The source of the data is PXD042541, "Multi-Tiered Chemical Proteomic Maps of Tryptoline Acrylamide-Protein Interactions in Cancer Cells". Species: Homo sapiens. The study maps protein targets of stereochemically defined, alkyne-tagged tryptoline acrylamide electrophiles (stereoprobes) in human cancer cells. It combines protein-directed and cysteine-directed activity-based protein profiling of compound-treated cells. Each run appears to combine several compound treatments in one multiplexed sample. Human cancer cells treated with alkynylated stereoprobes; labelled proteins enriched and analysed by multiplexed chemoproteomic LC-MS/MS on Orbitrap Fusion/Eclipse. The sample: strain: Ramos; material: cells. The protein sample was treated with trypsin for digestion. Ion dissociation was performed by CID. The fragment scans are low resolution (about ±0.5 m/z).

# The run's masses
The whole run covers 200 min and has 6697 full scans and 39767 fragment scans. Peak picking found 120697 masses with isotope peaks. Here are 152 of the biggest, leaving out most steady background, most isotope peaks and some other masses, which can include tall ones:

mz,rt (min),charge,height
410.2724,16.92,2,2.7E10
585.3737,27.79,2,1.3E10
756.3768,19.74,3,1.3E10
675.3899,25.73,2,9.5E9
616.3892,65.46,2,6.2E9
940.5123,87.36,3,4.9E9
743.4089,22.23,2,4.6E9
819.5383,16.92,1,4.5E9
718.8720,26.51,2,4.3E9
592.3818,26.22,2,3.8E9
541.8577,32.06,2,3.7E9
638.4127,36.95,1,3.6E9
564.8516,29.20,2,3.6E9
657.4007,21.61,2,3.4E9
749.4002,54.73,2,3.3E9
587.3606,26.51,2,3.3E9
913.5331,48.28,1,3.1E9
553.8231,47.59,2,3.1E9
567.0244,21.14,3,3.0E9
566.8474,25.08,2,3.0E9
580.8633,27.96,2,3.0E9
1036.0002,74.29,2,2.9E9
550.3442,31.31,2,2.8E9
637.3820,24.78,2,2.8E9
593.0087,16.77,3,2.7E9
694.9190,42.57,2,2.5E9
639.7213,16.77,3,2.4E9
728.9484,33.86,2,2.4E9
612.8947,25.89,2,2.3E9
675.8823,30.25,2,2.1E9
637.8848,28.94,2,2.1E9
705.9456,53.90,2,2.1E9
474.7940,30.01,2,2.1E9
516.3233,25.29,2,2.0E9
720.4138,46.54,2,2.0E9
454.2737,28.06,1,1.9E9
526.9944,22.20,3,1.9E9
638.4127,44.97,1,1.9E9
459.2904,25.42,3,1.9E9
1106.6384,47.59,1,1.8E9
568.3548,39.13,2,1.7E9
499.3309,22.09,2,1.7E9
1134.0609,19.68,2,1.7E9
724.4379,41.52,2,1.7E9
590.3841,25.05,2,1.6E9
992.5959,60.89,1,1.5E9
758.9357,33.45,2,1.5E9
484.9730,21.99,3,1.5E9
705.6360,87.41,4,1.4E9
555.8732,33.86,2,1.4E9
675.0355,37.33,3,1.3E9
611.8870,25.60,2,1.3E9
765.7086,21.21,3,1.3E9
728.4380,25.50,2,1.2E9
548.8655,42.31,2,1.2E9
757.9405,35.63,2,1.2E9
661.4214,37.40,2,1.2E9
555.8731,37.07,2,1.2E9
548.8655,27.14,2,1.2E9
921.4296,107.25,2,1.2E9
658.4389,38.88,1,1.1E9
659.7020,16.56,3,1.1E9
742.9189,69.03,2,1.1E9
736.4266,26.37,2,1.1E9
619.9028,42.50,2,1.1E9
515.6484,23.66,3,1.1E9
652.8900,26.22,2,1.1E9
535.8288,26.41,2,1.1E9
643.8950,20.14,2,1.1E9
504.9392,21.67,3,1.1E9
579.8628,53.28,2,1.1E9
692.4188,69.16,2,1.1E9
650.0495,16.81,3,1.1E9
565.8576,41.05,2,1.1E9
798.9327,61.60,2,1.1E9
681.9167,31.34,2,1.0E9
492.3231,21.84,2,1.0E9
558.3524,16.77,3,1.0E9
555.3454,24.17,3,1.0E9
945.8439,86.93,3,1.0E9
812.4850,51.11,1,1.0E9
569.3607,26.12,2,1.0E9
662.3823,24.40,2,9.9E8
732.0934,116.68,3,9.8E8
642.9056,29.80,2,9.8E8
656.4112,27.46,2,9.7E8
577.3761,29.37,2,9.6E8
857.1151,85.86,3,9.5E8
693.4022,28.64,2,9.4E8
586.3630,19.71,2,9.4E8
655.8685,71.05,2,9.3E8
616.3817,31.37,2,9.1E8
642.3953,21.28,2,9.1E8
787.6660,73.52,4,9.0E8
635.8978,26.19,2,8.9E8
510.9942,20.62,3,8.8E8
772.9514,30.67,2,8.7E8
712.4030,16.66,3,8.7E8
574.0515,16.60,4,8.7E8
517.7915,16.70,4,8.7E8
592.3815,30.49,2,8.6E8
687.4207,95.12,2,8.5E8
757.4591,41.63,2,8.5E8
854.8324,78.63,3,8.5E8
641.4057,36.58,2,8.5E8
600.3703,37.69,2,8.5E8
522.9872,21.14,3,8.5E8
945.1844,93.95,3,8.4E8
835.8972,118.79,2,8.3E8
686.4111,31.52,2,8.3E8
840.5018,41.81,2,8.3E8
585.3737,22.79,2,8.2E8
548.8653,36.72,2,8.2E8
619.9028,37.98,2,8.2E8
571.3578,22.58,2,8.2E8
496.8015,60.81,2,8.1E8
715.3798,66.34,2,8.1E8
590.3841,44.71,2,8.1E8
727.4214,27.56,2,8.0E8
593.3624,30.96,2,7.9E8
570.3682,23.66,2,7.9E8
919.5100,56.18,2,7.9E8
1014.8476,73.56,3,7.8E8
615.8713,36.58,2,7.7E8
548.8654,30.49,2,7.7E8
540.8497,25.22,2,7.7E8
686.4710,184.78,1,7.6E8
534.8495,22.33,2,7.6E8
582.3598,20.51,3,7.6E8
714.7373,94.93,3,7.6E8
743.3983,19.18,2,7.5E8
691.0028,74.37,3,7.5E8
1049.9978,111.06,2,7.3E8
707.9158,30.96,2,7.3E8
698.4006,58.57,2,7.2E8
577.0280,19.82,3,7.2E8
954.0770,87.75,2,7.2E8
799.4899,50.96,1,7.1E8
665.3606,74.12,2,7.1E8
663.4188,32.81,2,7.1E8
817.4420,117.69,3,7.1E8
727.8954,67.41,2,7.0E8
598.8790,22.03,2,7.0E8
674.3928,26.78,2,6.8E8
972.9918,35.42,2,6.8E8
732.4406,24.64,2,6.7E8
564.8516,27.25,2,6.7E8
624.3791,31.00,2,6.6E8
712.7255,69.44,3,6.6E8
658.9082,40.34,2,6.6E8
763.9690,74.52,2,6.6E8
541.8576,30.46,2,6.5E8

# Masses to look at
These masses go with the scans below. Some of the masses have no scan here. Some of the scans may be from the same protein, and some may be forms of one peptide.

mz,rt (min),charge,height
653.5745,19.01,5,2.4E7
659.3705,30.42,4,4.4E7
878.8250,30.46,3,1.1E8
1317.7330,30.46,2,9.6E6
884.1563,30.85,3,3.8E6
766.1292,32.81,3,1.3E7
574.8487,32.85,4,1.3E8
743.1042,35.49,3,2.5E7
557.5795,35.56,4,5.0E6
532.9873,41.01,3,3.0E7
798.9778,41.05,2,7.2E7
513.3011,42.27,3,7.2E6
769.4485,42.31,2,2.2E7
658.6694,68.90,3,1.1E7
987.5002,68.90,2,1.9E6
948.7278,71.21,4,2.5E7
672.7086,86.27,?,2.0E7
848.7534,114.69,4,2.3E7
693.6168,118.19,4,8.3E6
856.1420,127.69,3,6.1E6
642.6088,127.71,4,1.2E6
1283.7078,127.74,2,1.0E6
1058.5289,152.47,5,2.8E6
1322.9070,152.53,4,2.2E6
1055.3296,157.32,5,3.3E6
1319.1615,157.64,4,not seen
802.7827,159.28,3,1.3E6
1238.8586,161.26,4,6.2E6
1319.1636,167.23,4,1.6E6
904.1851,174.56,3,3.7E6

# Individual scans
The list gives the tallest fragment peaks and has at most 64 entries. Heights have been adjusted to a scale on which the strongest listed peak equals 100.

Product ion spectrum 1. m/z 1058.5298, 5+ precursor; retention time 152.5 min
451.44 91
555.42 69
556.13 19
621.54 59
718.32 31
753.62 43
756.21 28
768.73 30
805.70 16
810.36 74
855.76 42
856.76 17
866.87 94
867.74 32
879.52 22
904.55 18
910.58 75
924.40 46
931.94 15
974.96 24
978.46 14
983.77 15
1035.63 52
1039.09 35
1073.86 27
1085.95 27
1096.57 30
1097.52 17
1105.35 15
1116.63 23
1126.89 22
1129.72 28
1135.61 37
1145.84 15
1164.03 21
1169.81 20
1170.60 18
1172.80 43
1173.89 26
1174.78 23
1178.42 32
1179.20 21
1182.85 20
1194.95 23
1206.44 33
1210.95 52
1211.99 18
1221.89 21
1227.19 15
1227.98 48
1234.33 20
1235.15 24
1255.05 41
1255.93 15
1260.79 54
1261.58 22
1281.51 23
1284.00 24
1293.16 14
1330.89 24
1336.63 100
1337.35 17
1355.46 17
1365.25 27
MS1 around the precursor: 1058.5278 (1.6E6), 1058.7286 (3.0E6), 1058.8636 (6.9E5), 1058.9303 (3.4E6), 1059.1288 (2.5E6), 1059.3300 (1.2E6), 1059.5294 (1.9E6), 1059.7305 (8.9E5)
Matched peaks:
451.44: y1 +K[TMTpro]
621.54: y3 +GI
768.73: y4 +F
855.76: y5 +S
983.77: y6 +Q
1284.00: y9 +GDQ
756.21: y11++ +NL
805.70: y12++ +V
1281.51: y20++
555.42: b5++
718.32: b8++ +PEV
753.62: b9++ +A
810.36: b10++ +L
866.87: b11++ +L
924.40: b12++ +D
974.96: b13++ +T
1039.09: b14++ +Q
1096.57: b15++ +D
1169.81: b16++ +M[Oxidation]
1234.33: b17++ +E
856.76: y5 iso1
Assignment: [TMTpro]-TASIK[TMTpro]PEVALLDTQDM[Oxidation]ENM[Oxidation]SDDDGWEFVNLGDQQSFGIK[TMTpro]
Probability correct: 98%
Other contenders: n/a

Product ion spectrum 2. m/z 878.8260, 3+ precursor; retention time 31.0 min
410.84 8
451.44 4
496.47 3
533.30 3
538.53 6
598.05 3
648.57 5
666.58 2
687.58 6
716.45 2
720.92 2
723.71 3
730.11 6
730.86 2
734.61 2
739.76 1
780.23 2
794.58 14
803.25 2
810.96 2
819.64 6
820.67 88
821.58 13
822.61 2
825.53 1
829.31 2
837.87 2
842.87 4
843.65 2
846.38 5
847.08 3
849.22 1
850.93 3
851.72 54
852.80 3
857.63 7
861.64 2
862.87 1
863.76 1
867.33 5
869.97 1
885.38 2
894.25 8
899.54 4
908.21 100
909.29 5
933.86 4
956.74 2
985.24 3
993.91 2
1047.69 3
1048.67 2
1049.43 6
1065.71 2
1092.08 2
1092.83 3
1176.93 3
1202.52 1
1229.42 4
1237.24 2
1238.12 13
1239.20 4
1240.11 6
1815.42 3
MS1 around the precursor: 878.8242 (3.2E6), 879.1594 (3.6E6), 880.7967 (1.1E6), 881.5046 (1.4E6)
Matched peaks:
451.44: y1 +K[TMTpro]
538.53: y2 +S
666.58: y3 +Q
723.71: y4 +G
820.67: y5 +P
410.84: y5++
933.86: y6 +I
598.05: b5++
730.11: b7++ +TY
794.58: b8++ +E
851.72: b9++ +N
908.21: b10++ +I
985.24: b12++ +PG
1049.43: b13++ +Q
1092.83: b14++ +S
837.87: a2
821.58: y5 iso1
Assignment: [TMTpro]-K[TMTpro]QAEETYENIPGQSK[TMTpro]
Probability correct: 99%
Other contenders: n/a

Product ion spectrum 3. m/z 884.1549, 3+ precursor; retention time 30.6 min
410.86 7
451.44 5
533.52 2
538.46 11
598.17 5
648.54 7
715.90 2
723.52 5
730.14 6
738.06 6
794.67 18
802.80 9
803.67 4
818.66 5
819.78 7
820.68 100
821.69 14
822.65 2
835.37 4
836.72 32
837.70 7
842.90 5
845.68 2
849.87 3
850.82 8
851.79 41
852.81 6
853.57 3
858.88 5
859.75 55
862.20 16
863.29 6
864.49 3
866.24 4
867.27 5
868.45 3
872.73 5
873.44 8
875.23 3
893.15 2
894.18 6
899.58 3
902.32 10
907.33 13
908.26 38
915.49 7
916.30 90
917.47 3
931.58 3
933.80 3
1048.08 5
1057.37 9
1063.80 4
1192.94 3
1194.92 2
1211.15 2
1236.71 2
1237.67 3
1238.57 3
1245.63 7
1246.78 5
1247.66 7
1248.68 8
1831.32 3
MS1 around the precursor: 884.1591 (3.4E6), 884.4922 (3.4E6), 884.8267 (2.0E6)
Matched peaks: nothing assigned
Assignment: unassigned

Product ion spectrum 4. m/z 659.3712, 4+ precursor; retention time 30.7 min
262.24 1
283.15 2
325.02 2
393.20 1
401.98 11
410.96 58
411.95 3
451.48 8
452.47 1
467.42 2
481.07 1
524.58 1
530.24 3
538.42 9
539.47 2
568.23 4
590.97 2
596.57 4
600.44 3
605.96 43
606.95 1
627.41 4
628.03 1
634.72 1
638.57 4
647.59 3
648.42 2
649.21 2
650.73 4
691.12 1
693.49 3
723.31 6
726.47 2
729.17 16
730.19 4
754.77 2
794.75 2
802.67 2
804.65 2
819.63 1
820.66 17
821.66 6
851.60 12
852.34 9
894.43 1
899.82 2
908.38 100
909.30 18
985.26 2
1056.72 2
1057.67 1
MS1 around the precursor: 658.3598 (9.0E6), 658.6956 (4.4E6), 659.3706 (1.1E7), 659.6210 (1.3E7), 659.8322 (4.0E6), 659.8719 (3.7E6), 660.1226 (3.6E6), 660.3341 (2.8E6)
The same neutral mass as scan 2, in a different charge state and at about the same time. Recurring here: that scan's b8++, b9++, b10++, y1, y2, y5 and y5++.
Matched peaks:
451.48: y1 +K[TMTpro]
538.42: y2 +S
820.66: y5 +PGQ
410.96: y5++
794.75: b8++
851.60: b9++ +N
908.38: b10++ +I
401.98: y5-H2O++
452.47: y1 iso1
539.47: y2 iso1
821.66: y5 iso1
Assignment: [TMTpro]-K[TMTpro]QAEETYENIPGQSK[TMTpro]
Probability correct: 99%
Other contenders: n/a

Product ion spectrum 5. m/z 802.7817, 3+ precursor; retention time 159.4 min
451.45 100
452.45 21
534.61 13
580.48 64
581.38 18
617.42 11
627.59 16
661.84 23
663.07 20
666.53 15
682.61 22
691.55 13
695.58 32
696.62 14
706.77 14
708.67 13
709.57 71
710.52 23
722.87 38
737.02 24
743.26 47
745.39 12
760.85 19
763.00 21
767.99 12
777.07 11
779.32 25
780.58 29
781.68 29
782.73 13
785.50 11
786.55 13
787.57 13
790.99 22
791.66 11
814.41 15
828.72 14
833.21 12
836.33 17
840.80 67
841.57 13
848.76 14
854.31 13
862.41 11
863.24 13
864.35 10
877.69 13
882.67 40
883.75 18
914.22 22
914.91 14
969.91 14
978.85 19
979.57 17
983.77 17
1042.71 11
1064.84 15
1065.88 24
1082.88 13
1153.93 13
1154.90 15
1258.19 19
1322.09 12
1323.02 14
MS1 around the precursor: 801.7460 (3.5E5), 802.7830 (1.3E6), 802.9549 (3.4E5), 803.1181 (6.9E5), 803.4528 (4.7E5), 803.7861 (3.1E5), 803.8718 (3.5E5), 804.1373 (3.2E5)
Matched peaks:
451.45: y1 +K[TMTpro]
580.48: y2 +E
709.57: y3 +E
780.58: y4 +A
534.61: y7++ +ADT
627.59: y9++ +SV
763.00: y12++ +SIA
863.24: y14++ +VT
682.61: b6
882.67: b8 +VT
914.22: b18++
978.85: b19++ +E
691.55: y3-H2O
979.57: y6-NH3
840.80: b17-H2O++
452.45: y1 iso1
581.38: y2 iso1
710.52: y3 iso1
883.75: b8 iso1
Assignment: LVLEQVVTSIASVADTAEEK[TMTpro]
Probability correct: 99%
Other contenders: n/a

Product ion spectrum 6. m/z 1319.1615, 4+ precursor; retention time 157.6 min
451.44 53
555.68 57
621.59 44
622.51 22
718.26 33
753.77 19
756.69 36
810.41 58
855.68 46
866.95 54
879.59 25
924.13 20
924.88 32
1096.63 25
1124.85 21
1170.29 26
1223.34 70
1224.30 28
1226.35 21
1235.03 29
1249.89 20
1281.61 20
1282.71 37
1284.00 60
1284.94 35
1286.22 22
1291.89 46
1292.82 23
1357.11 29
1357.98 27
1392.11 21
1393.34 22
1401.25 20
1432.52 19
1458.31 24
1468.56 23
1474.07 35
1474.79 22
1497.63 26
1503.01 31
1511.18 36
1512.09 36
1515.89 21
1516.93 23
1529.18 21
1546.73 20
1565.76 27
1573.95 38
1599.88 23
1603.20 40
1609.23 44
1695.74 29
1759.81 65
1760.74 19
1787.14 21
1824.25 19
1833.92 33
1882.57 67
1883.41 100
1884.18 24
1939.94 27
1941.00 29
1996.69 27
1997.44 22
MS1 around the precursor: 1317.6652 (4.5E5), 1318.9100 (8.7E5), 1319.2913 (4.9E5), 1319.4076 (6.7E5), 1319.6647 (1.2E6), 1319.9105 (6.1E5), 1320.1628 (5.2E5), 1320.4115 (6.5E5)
Matched peaks:
451.44: y1 +K[TMTpro]
621.59: y3 +GI
855.68: y5 +SF
1284.00: y9
1281.61: y20++
1468.56: y23++ +ENM
555.68: b5++
718.26: b8++ +PEV
753.77: b9++ +A
810.41: b10++ +L
866.95: b11++ +L
924.13: b12++ +D
1096.63: b15++ +TQ[Deamidated]D
1170.29: b16++ +M[Oxidation]
1235.03: b17++ +E
1291.89: b18++ +N
1458.31: b21++ +MSD
1515.89: b22++ +D
1759.81: b26++
1882.57: b28++ +FV
1392.11: b20-H2O++
1824.25: b27-H2O++
622.51: y3 iso1
1284.94: y9 iso1
Assignment: [TMTpro]-TASIK[TMTpro]PEVALLDTQ[Deamidated]DM[Oxidation]ENMSDDDGWEFVNLGDQQSFGIK[TMTpro]
Probability correct: 25%
Other contenders: [TMTpro]-TASIK[TMTpro]PEVALLDTQDM[Oxidation]ENMSDDDGWEFVNLGDQQSFGIK[TMTpro] as its M+1 isotope 20%; [TMTpro]-TASIK[TMTpro]PEVALLDTQDM[Oxidation]EN[Deamidated]MSDDDGWEFVNLGDQQSFGIK[TMTpro] 10%; [TMTpro]-TASIK[TMTpro]PEVALLDTQ[Deamidated]DMENM[Oxidation]SDDDGWEFVNLGDQQSFGIK[TMTpro] 5%

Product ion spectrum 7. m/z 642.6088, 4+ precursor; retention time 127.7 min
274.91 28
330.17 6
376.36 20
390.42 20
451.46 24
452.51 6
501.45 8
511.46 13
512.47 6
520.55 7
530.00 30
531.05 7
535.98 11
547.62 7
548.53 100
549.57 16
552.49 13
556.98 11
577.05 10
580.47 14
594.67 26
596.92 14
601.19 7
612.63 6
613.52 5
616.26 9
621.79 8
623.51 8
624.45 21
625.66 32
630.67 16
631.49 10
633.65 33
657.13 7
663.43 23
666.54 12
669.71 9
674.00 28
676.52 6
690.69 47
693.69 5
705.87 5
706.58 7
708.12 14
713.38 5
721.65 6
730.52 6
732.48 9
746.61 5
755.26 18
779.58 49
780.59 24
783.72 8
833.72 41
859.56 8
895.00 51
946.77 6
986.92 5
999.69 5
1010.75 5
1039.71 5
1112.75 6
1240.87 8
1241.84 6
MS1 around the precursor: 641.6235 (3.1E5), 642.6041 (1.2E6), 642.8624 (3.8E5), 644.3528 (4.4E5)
Matched peaks:
451.46: y1 +K[TMTpro]
548.53: y2 +P
274.91: y2++
676.52: y3 +Q
501.45: y6++ +PDL
530.00: y7++ +G
594.67: y8++ +E
708.12: y10++ +NL
666.54: b3 +[TMTpro]-VM[Oxidation]D
779.58: b4 +I
390.42: b4++
1039.71: b6 +PY
577.05: b7++ +L
633.65: b8++ +N
690.69: b9++ +L
755.26: b10++ +E
783.72: b11++ +G
999.69: y15-H2O++
376.36: a1
452.51: y1 iso1
549.57: y2 iso1
780.59: b4 iso1
Assignment: [TMTpro]-VM[Oxidation]DIPYLNLEGPDLQPK[TMTpro] as its M+1 isotope
Probability correct: 98%
Other contenders: n/a

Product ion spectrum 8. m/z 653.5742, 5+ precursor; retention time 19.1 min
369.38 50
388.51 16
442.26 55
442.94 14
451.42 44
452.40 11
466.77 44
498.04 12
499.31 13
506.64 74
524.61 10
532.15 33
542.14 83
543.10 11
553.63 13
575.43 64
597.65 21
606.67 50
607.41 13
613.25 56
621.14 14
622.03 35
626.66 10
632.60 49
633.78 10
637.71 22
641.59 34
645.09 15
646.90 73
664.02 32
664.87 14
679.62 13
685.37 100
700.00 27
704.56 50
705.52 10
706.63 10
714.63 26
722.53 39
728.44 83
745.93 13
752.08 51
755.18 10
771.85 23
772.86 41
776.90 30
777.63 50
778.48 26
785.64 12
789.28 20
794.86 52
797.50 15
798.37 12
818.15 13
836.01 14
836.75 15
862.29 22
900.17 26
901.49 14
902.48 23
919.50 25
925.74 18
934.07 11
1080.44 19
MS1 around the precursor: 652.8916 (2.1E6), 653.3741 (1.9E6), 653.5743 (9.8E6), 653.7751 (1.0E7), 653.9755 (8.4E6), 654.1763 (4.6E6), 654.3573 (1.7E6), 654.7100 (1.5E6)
Matched peaks:
451.42: y1 +K[TMTpro]
664.02: y6++
771.85: y8++ +NT
836.01: y9++ +E
934.07: y11++ +PV
1080.44: y13++ +YE
553.63: b4++
797.50: b8++
532.15: b8+++
862.29: b9++ +E
919.50: b10++ +N
613.25: b10+++
646.90: b11+++ +T
685.37: b12+++ +D
728.44: b13+++ +E
752.08: b14+++ +A
714.63: y7++ or y13-H2O+++
452.40: y1 iso1
Assignment: [TMTpro]-RK[TMTpro]PDYEPVENTDEAQK[TMTpro]K[TMTpro]
Probability correct: 98%
Other contenders: n/a

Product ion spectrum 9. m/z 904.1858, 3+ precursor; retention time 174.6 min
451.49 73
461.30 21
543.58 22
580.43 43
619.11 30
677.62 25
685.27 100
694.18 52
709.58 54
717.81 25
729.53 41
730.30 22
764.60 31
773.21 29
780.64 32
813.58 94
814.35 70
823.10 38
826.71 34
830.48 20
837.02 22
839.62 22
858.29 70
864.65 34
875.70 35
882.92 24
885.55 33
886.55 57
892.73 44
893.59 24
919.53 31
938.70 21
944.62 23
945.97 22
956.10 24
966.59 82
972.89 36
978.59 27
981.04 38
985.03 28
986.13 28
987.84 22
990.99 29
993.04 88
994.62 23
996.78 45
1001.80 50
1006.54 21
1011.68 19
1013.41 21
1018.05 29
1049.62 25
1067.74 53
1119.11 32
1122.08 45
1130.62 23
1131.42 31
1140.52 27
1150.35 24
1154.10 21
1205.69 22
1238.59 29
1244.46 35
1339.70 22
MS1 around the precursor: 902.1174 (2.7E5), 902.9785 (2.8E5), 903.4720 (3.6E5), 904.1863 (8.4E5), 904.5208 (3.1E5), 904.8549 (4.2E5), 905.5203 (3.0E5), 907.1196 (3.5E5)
Against scan 5, this peptide measures about 304.21 Da heavier. Recurring here: scan 5's y1, y2, y3 and y4. Shifted by that mass, divided by the ion's charge: that scan's b19++ to 1130.62.
Matched peaks:
451.49: y1 +K[TMTpro]
580.43: y2 +E
709.58: y3 +E
780.64: y4 +A
996.78: y6 +DT
1067.74: y7 +A
813.58: y13++
694.18: b10++
729.53: b11++ +A
773.21: b12++ +S
858.29: b14++ +VA
1001.80: b17++ +DTA
1130.62: b19++ +EE
978.59: y6-H2O
1049.62: y7-H2O
685.27: b10-H2O++
Assignment: [TMTpro]-LVLEQVVTSIASVADTAEEK[TMTpro]
Probability correct: 90%
Other contenders: n/a

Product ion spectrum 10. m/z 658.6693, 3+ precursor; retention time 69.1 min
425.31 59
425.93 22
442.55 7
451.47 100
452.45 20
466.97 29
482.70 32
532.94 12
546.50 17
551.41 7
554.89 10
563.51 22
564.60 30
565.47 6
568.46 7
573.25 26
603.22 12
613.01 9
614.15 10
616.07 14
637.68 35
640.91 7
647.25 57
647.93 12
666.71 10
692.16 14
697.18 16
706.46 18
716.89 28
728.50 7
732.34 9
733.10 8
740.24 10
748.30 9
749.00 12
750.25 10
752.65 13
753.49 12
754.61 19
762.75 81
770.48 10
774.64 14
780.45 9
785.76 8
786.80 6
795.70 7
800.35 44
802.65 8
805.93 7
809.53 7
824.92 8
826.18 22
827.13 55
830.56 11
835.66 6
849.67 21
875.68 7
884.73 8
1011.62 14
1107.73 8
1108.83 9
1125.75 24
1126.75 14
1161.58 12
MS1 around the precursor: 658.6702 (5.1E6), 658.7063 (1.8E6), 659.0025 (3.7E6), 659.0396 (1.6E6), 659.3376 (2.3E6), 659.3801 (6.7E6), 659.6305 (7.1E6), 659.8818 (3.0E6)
Matched peaks:
451.47: y1 +K[TMTpro]
637.68: y2 +W
752.65: y3 +D
849.67: y4 +P
425.31: y4++
482.70: y5++ +N
546.50: y6++ +Q
616.07: y12+++
770.48: b6
442.55: b7++ +L
1011.62: b8 +Q
1125.75: b9 +N
563.51: b9++
762.75: b12++ +PDW
1107.73: b9-H2O
603.22: y7++ or b10-H2O++
452.45: y1 iso1
1126.75: b9 iso1
Assignment: EHIMQMLQNPDWK[TMTpro]
Probability correct: 99%
Other contenders: n/a

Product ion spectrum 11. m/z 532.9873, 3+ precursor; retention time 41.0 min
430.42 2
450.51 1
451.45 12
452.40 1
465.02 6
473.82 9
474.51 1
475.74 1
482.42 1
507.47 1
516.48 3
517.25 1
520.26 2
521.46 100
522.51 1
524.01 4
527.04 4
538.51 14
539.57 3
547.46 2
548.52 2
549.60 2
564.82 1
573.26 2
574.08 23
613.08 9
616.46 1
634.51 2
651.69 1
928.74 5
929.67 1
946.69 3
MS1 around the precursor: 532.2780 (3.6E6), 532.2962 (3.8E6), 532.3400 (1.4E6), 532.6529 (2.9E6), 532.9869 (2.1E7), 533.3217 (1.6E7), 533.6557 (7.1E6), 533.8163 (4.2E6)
Matched peaks:
451.45: y1 +K[TMTpro]
538.51: y2 +S
430.42: b6++
574.08: b9++ +SIS
928.74: b7-H2O
465.02: b7-H2O++
521.46: b8-H2O++ or y2-NH3
452.40: y1 iso1
539.57: y2 iso1
929.67: b7-H2O iso1
Assignment: [TMTpro]-ELSPAGSISK[TMTpro]
Probability correct: 98%
Other contenders: n/a

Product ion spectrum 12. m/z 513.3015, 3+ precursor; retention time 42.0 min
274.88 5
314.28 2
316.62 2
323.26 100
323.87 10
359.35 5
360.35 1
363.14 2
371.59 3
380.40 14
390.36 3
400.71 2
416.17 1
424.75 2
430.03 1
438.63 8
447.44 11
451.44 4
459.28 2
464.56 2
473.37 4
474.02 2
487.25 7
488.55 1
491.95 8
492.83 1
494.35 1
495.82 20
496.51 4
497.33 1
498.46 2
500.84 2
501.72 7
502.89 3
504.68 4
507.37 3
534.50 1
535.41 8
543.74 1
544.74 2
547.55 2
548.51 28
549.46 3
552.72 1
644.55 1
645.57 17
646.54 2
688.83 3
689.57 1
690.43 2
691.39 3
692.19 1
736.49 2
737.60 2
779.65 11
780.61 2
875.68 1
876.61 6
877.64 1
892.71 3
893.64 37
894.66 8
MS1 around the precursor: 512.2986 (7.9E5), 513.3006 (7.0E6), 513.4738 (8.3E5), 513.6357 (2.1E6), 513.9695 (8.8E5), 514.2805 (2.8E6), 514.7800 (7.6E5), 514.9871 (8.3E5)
Matched peaks:
451.44: y1 +K[TMTpro]
548.51: y2 +P
274.88: y2++
645.57: y3 +P
323.26: y3++
380.40: y4++ +N
535.41: b2 +[TMTpro]-ET
779.65: b4 +PF
390.36: b4++
893.64: b5 +N
447.44: b5++
495.82: b6++ +P
876.61: b5-NH3
438.63: b5-H2O++
549.46: y2 iso1
646.54: y3 iso1
780.61: b4 iso1
877.64: b5-NH3 iso1
894.66: b5 iso1
Assignment: [TMTpro]-ETPFNPPK[TMTpro]
Probability correct: 99%
Other contenders: n/a

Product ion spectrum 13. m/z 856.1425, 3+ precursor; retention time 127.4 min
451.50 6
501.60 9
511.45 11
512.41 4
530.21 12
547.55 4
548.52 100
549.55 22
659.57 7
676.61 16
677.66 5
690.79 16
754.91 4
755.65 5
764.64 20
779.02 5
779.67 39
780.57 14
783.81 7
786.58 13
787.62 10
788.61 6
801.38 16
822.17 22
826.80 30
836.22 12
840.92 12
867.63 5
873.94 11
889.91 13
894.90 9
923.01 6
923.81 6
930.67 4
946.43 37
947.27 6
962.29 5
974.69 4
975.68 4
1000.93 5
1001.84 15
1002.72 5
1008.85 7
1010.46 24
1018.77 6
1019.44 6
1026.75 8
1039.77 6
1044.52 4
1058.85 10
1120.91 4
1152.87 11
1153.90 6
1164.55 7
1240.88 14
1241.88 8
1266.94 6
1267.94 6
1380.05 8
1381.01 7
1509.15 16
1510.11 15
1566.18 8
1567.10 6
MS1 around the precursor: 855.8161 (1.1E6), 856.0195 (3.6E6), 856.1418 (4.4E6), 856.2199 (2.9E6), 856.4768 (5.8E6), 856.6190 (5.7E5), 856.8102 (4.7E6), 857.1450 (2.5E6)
Matched peaks:
451.50: y1 +K[TMTpro]
548.52: y2 +P
676.61: y3 +Q
1001.84: y6 +PDL
501.60: y6++
1058.85: y7 +G
530.21: y7++
764.64: y11++
894.90: y13++ +PY
1008.85: y15++ +DI
779.67: b4
1039.77: b6 +PY
1152.87: b7 +L
1266.94: b8 +N
1380.05: b9 +L
690.79: b9++
1509.15: b10 +E
1566.18: b11 +G
783.81: b11++
889.91: b13++ +PD
946.43: b14++ +L
1010.46: b15++ +Q
659.57: y3-NH3
549.55: y2 iso1
677.66: y3 iso1
780.57: b4 iso1
1002.72: y6 iso1
1153.90: b7 iso1
1267.94: b8 iso1
1381.01: b9 iso1
1510.11: b10 iso1
1567.10: b11 iso1
Assignment: [TMTpro]-VM[Oxidation]DIPYLNLEGPDLQPK[TMTpro]
Probability correct: 99%
Other contenders: n/a

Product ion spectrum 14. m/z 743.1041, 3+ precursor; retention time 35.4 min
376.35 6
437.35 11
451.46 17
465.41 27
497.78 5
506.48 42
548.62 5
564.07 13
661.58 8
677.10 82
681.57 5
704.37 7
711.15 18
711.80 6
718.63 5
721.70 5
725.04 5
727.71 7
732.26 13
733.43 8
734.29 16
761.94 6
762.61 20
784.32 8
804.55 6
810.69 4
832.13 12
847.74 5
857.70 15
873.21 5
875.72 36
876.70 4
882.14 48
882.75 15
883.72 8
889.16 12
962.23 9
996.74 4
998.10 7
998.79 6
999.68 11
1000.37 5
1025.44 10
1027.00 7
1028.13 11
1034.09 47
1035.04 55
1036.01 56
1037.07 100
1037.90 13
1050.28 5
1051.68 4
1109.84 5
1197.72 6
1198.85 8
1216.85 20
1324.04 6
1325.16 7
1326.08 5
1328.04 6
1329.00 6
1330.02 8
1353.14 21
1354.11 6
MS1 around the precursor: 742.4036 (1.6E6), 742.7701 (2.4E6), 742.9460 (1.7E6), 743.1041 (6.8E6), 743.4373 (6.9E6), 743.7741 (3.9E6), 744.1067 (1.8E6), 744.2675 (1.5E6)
Matched peaks:
451.46: y1 +K[TMTpro]
506.48: y3++ +QK[TMTpro]
564.07: y4++ +D
677.10: y6++ +PE
784.32: y8++ +TI
882.14: y10++ +PV
465.41: b1 +[TMTpro]-C[Carbamidomethyl]
661.58: b3 +PV
762.61: b4 +T
875.72: b5 +I
1216.85: b8 +PED
889.16: b10++ +QK[TMTpro]
1109.84: y4-NH3
873.21: y10-H2O++
857.70: b5-H2O
1198.85: b8-H2O
437.35: a1
876.70: b5 iso1
Assignment: [TMTpro]-C[Carbamidomethyl]PVTIPEDQK[TMTpro]K[TMTpro]
Probability correct: 99%
Other contenders: n/a

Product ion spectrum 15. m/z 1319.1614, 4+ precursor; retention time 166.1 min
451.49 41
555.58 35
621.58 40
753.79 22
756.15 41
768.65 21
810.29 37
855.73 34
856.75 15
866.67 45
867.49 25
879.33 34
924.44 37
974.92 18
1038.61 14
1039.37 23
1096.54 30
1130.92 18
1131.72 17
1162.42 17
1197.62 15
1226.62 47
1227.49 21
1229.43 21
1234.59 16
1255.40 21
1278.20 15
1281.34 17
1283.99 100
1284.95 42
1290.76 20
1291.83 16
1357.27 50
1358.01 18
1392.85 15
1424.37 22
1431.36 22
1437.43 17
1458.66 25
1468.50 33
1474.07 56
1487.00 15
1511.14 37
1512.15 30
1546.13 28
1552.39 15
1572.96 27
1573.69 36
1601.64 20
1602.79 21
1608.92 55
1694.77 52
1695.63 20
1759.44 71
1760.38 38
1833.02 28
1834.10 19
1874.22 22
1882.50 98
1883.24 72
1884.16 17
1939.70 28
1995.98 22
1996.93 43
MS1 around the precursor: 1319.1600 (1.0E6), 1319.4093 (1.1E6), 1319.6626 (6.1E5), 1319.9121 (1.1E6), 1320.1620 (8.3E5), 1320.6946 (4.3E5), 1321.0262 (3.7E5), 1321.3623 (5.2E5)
Compared with scan 1, the neutral mass is about 15.00 Da lighter. Recurring here: that scan's b14++, y1, y3, y4, y5, y9, y11++ and y20++.
Matched peaks:
451.49: y1 +K[TMTpro]
621.58: y3 +GI
768.65: y4 +F
855.73: y5 +S
1226.62: y8 +DQQ
1283.99: y9 +G
1511.14: y11 +NL
756.15: y11++
879.33: y13++ +FV
1281.34: y20++
1468.50: y23++ +ENM
555.58: b5++
753.79: b9++
810.29: b10++ +L
866.67: b11++ +L
924.44: b12++ +D
974.92: b13++ +T
1039.37: b14++ +Q[Deamidated]
1357.27: b19++
1458.66: b21++ +SD
1573.69: b23++ +DD
1694.77: b25++ +GW
1759.44: b26++ +E
1833.02: b27++ +F
1882.50: b28++ +V
1939.70: b29++ +N
1995.98: b30++ +L
856.75: y5 iso1
1227.49: y8 iso1
1284.95: y9 iso1
1512.15: y11 iso1
Assignment: [TMTpro]-TASIK[TMTpro]PEVALLDTQ[Deamidated]DM[Oxidation]ENMSDDDGWEFVNLGDQQSFGIK[TMTpro]
Probability correct: 50%
Other contenders: [TMTpro]-TASIK[TMTpro]PEVALLDTQDMEN[Deamidated]M[Oxidation]SDDDGWEFVNLGDQQSFGIK[TMTpro] 15%; [TMTpro]-TASIK[TMTpro]PEVALLDTQ[Deamidated]DMENM[Oxidation]SDDDGWEFVNLGDQQSFGIK[TMTpro] 15%
The doubt is over which residue is modified.

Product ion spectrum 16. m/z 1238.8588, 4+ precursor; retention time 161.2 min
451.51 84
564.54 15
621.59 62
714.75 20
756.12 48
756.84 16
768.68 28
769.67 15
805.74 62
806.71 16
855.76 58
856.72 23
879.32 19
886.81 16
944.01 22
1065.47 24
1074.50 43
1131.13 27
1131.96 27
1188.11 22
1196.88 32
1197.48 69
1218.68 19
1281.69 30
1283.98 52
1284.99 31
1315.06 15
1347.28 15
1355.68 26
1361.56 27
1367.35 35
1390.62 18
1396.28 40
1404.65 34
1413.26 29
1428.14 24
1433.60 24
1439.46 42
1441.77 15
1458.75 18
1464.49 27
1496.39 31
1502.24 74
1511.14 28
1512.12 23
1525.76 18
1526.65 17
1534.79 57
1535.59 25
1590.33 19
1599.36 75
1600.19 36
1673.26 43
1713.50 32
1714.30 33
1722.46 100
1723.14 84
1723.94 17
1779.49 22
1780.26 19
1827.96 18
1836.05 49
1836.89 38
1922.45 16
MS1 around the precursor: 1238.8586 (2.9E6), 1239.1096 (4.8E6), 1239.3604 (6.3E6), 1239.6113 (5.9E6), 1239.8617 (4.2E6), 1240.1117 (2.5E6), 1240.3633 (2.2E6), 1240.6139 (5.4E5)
Relative to scan 1, the neutral mass is about 336.21 Da lighter. Recurring here: that scan's y1, y3, y4, y5, y9 and y11++.
Matched peaks:
451.51: y1 +K[TMTpro]
564.54: y2 +I
621.59: y3 +G
768.68: y4 +F
855.76: y5 +S
1283.98: y9
1511.14: y11 +NL
756.12: y11++
879.32: y13++ +FV
805.74: b5
1315.06: b10
1428.14: b11 +L
714.75: b11++
886.81: b14++ +DTQ
1074.50: b17++ +DME
1196.88: b19++ +NM
1065.47: y16++ or b17-H2O++
1131.13: b18++ or b8
769.67: y4 iso1
806.71: b5 iso1
856.72: y5 iso1
1284.99: y9 iso1
1512.12: y11 iso1
Assignment: TASIK[TMTpro]PEVALLDTQDMENMSDDDGWEFVNLGDQQSFGIK[TMTpro]
Probability correct: 90%
Other contenders: n/a

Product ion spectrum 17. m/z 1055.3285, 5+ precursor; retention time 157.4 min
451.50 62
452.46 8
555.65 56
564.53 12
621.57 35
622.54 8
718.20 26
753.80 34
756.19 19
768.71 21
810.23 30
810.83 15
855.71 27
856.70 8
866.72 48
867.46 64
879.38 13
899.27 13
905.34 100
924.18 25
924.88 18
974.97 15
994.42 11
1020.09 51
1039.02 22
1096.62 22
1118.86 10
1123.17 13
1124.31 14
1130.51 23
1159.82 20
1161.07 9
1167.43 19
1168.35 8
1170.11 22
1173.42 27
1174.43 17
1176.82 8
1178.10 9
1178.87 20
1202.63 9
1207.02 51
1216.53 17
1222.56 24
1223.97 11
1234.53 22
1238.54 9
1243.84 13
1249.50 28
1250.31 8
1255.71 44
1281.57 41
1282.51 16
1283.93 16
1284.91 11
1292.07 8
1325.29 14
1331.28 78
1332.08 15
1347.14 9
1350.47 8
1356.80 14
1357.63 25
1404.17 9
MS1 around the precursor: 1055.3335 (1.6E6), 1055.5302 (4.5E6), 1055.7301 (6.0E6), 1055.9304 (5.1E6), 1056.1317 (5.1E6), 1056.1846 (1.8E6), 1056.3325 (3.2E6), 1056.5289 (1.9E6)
Compared with scan 1, the neutral mass is about 16.01 Da lighter. Shared peaks include scan 1's b17++, y1, y3, y4, y5, y9, y11++ and y20++.
Matched peaks:
451.50: y1 +K[TMTpro]
621.57: y3 +GI
768.71: y4 +F
855.71: y5 +S
1283.93: y9
756.19: y11++ +NL
879.38: y13++ +FV
1281.57: y20++
555.65: b5++
1207.02: b6 +P
718.20: b8++ +EV
753.80: b9++ +A
810.23: b10++ +L
866.72: b11++ +L
924.18: b12++ +D
974.97: b13++ +T
1039.02: b14++ +Q
1096.62: b15++ +D
1170.11: b16++ +M[Oxidation]
1234.53: b17++ +E
1356.80: b19++ +NM
564.53: y2 or b3
452.46: y1 iso1
622.54: y3 iso1
856.70: y5 iso1
1284.91: y9 iso1
Assignment: [TMTpro]-TASIK[TMTpro]PEVALLDTQDM[Oxidation]ENMSDDDGWEFVNLGDQQSFGIK[TMTpro]
Probability correct: 55%
Other contenders: [TMTpro]-TASIK[TMTpro]PEVALLDTQDMENM[Oxidation]SDDDGWEFVNLGDQQSFGIK[TMTpro] 45%
The doubt is over which residue is modified.

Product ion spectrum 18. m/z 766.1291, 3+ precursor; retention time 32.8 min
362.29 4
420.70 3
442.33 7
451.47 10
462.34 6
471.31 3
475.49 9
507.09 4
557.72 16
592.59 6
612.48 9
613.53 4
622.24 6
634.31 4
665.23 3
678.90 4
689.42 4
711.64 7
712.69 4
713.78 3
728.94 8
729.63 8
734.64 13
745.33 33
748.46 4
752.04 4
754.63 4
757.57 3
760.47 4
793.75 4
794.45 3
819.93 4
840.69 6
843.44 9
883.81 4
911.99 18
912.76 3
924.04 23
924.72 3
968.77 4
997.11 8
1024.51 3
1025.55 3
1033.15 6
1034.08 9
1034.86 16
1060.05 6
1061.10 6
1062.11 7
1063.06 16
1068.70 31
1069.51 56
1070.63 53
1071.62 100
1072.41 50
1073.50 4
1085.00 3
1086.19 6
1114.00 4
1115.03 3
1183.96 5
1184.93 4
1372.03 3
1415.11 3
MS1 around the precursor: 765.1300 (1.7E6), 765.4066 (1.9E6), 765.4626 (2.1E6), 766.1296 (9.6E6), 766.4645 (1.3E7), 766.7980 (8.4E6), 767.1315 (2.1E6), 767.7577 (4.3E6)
Matched peaks:
451.47: y1 +K[TMTpro]
883.81: y2 +K[TMTpro]
1114.00: y4 +TE
557.72: y4++
793.75: y8++
843.44: y9++ +V
911.99: y10++ +H
362.29: b1 +[TMTpro]-G
475.49: b2 +I
612.48: b3 +H
711.64: b4 +V
840.69: b5 +E
471.31: b6++ +T
1183.96: b8 +LE
592.59: b8++
613.53: b3 iso1
712.69: b4 iso1
1115.03: y4 iso1
1184.93: b8 iso1
Assignment: [TMTpro]-GIHVETLETEK[TMTpro]K[TMTpro]
Probability correct: 99%
Other contenders: n/a

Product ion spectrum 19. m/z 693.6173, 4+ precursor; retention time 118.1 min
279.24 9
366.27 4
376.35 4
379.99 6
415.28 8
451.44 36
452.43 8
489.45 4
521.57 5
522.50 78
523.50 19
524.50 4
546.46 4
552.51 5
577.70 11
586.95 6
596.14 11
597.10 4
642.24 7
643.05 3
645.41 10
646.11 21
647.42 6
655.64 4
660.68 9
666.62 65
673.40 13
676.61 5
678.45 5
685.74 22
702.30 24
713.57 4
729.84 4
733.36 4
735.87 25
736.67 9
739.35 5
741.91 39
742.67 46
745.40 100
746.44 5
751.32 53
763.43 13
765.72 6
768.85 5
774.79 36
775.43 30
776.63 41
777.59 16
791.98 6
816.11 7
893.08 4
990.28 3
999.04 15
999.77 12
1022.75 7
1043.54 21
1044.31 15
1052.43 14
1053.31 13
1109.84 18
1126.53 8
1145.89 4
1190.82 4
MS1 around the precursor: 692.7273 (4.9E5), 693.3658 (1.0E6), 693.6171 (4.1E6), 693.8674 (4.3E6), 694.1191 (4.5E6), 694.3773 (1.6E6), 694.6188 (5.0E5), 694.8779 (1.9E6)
Matched peaks:
451.44: y1 +K[TMTpro]
522.50: y2 +A
577.70: y7++
685.74: y9++ +SE
741.91: y10++ +L
376.35: b1 +[TMTpro]-A
489.45: b2 +I
546.46: b3 +G
647.42: b4 +T
776.63: b5 +E
1190.82: b9
645.41: b10++ +V
702.30: b11++ +L
745.40: b12++ +S
1052.43: b17++
1022.75: y6-H2O
999.77: b16-H2O++
452.43: y1 iso1
523.50: y2 iso1
777.59: b5 iso1
Assignment: [TMTpro]-AIGTEPDSDVLSEIM[Oxidation]HSFAK[TMTpro]
Probability correct: 99%
Other contenders: n/a

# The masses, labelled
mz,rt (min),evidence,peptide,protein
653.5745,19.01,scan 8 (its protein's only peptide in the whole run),[TMTpro]-RK[TMTpro]PDYEPVENTDEAQK[TMTpro]K[TMTpro],ARFGAP3 (rests on one peptide)
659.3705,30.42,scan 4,[TMTpro]-K[TMTpro]QAEETYENIPGQSK[TMTpro],IPO5
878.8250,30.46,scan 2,[TMTpro]-K[TMTpro]QAEETYENIPGQSK[TMTpro],IPO5
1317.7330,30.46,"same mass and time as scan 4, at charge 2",[TMTpro]-K[TMTpro]QAEETYENIPGQSK[TMTpro],IPO5
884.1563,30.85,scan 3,unassigned,-
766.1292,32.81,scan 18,[TMTpro]-GIHVETLETEK[TMTpro]K[TMTpro],PARN
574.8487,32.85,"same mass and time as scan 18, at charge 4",[TMTpro]-GIHVETLETEK[TMTpro]K[TMTpro],PARN
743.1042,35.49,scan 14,[TMTpro]-C[Carbamidomethyl]PVTIPEDQK[TMTpro]K[TMTpro],PARN
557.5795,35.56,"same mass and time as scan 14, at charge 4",[TMTpro]-C[Carbamidomethyl]PVTIPEDQK[TMTpro]K[TMTpro],PARN
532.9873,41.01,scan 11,[TMTpro]-ELSPAGSISK[TMTpro],PARN
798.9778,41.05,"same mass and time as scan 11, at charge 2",[TMTpro]-ELSPAGSISK[TMTpro],PARN
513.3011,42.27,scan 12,[TMTpro]-ETPFNPPK[TMTpro],PARN
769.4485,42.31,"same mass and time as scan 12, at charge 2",[TMTpro]-ETPFNPPK[TMTpro],PARN
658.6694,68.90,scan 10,EHIMQMLQNPDWK[TMTpro],IPO5
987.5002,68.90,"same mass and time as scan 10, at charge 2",EHIMQMLQNPDWK[TMTpro],IPO5
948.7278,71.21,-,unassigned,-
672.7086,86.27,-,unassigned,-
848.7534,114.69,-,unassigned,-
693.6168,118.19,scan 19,[TMTpro]-AIGTEPDSDVLSEIM[Oxidation]HSFAK[TMTpro],IPO5
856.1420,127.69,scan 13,[TMTpro]-VM[Oxidation]DIPYLNLEGPDLQPK[TMTpro],PARN
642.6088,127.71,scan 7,[TMTpro]-VM[Oxidation]DIPYLNLEGPDLQPK[TMTpro] as its M+1 isotope,PARN
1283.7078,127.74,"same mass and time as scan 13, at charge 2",[TMTpro]-VM[Oxidation]DIPYLNLEGPDLQPK[TMTpro],PARN
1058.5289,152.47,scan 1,[TMTpro]-TASIK[TMTpro]PEVALLDTQDM[Oxidation]ENM[Oxidation]SDDDGWEFVNLGDQQSFGIK[TMTpro],IPO5
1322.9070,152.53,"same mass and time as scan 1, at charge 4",[TMTpro]-TASIK[TMTpro]PEVALLDTQDM[Oxidation]ENM[Oxidation]SDDDGWEFVNLGDQQSFGIK[TMTpro],IPO5
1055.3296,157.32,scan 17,[TMTpro]-TASIK[TMTpro]PEVALLDTQDM[Oxidation]ENMSDDDGWEFVNLGDQQSFGIK[TMTpro] (site uncertain),IPO5
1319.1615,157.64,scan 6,[TMTpro]-TASIK[TMTpro]PEVALLDTQ[Deamidated]DM[Oxidation]ENMSDDDGWEFVNLGDQQSFGIK[TMTpro] (only a guess),"IPO5, if the peptide is right"
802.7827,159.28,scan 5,LVLEQVVTSIASVADTAEEK[TMTpro],IPO5
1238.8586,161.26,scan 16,TASIK[TMTpro]PEVALLDTQDMENMSDDDGWEFVNLGDQQSFGIK[TMTpro],IPO5
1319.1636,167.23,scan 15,[TMTpro]-TASIK[TMTpro]PEVALLDTQ[Deamidated]DM[Oxidation]ENMSDDDGWEFVNLGDQQSFGIK[TMTpro] (uncertain),"IPO5, if the peptide is right"
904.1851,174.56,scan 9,[TMTpro]-LVLEQVVTSIASVADTAEEK[TMTpro],IPO5

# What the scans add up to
- Scans 1, 2, 4, 5, 9, 10, 16, 17 and 19: 5 peptides of Importin-5 (IPO5, O00410). These scans cover residues 27-41, 361-373, 507-526, 633-671 and 756-775 of its 1097 residues. Scans 6 and 15 may belong here too.
- Scans 7, 11, 12, 13, 14 and 18: 5 peptides of Poly(A)-specific ribonuclease PARN (PARN, O95453). These scans cover residues 169-179, 224-235, 352-359, 427-443 and 617-626 of its 639 residues.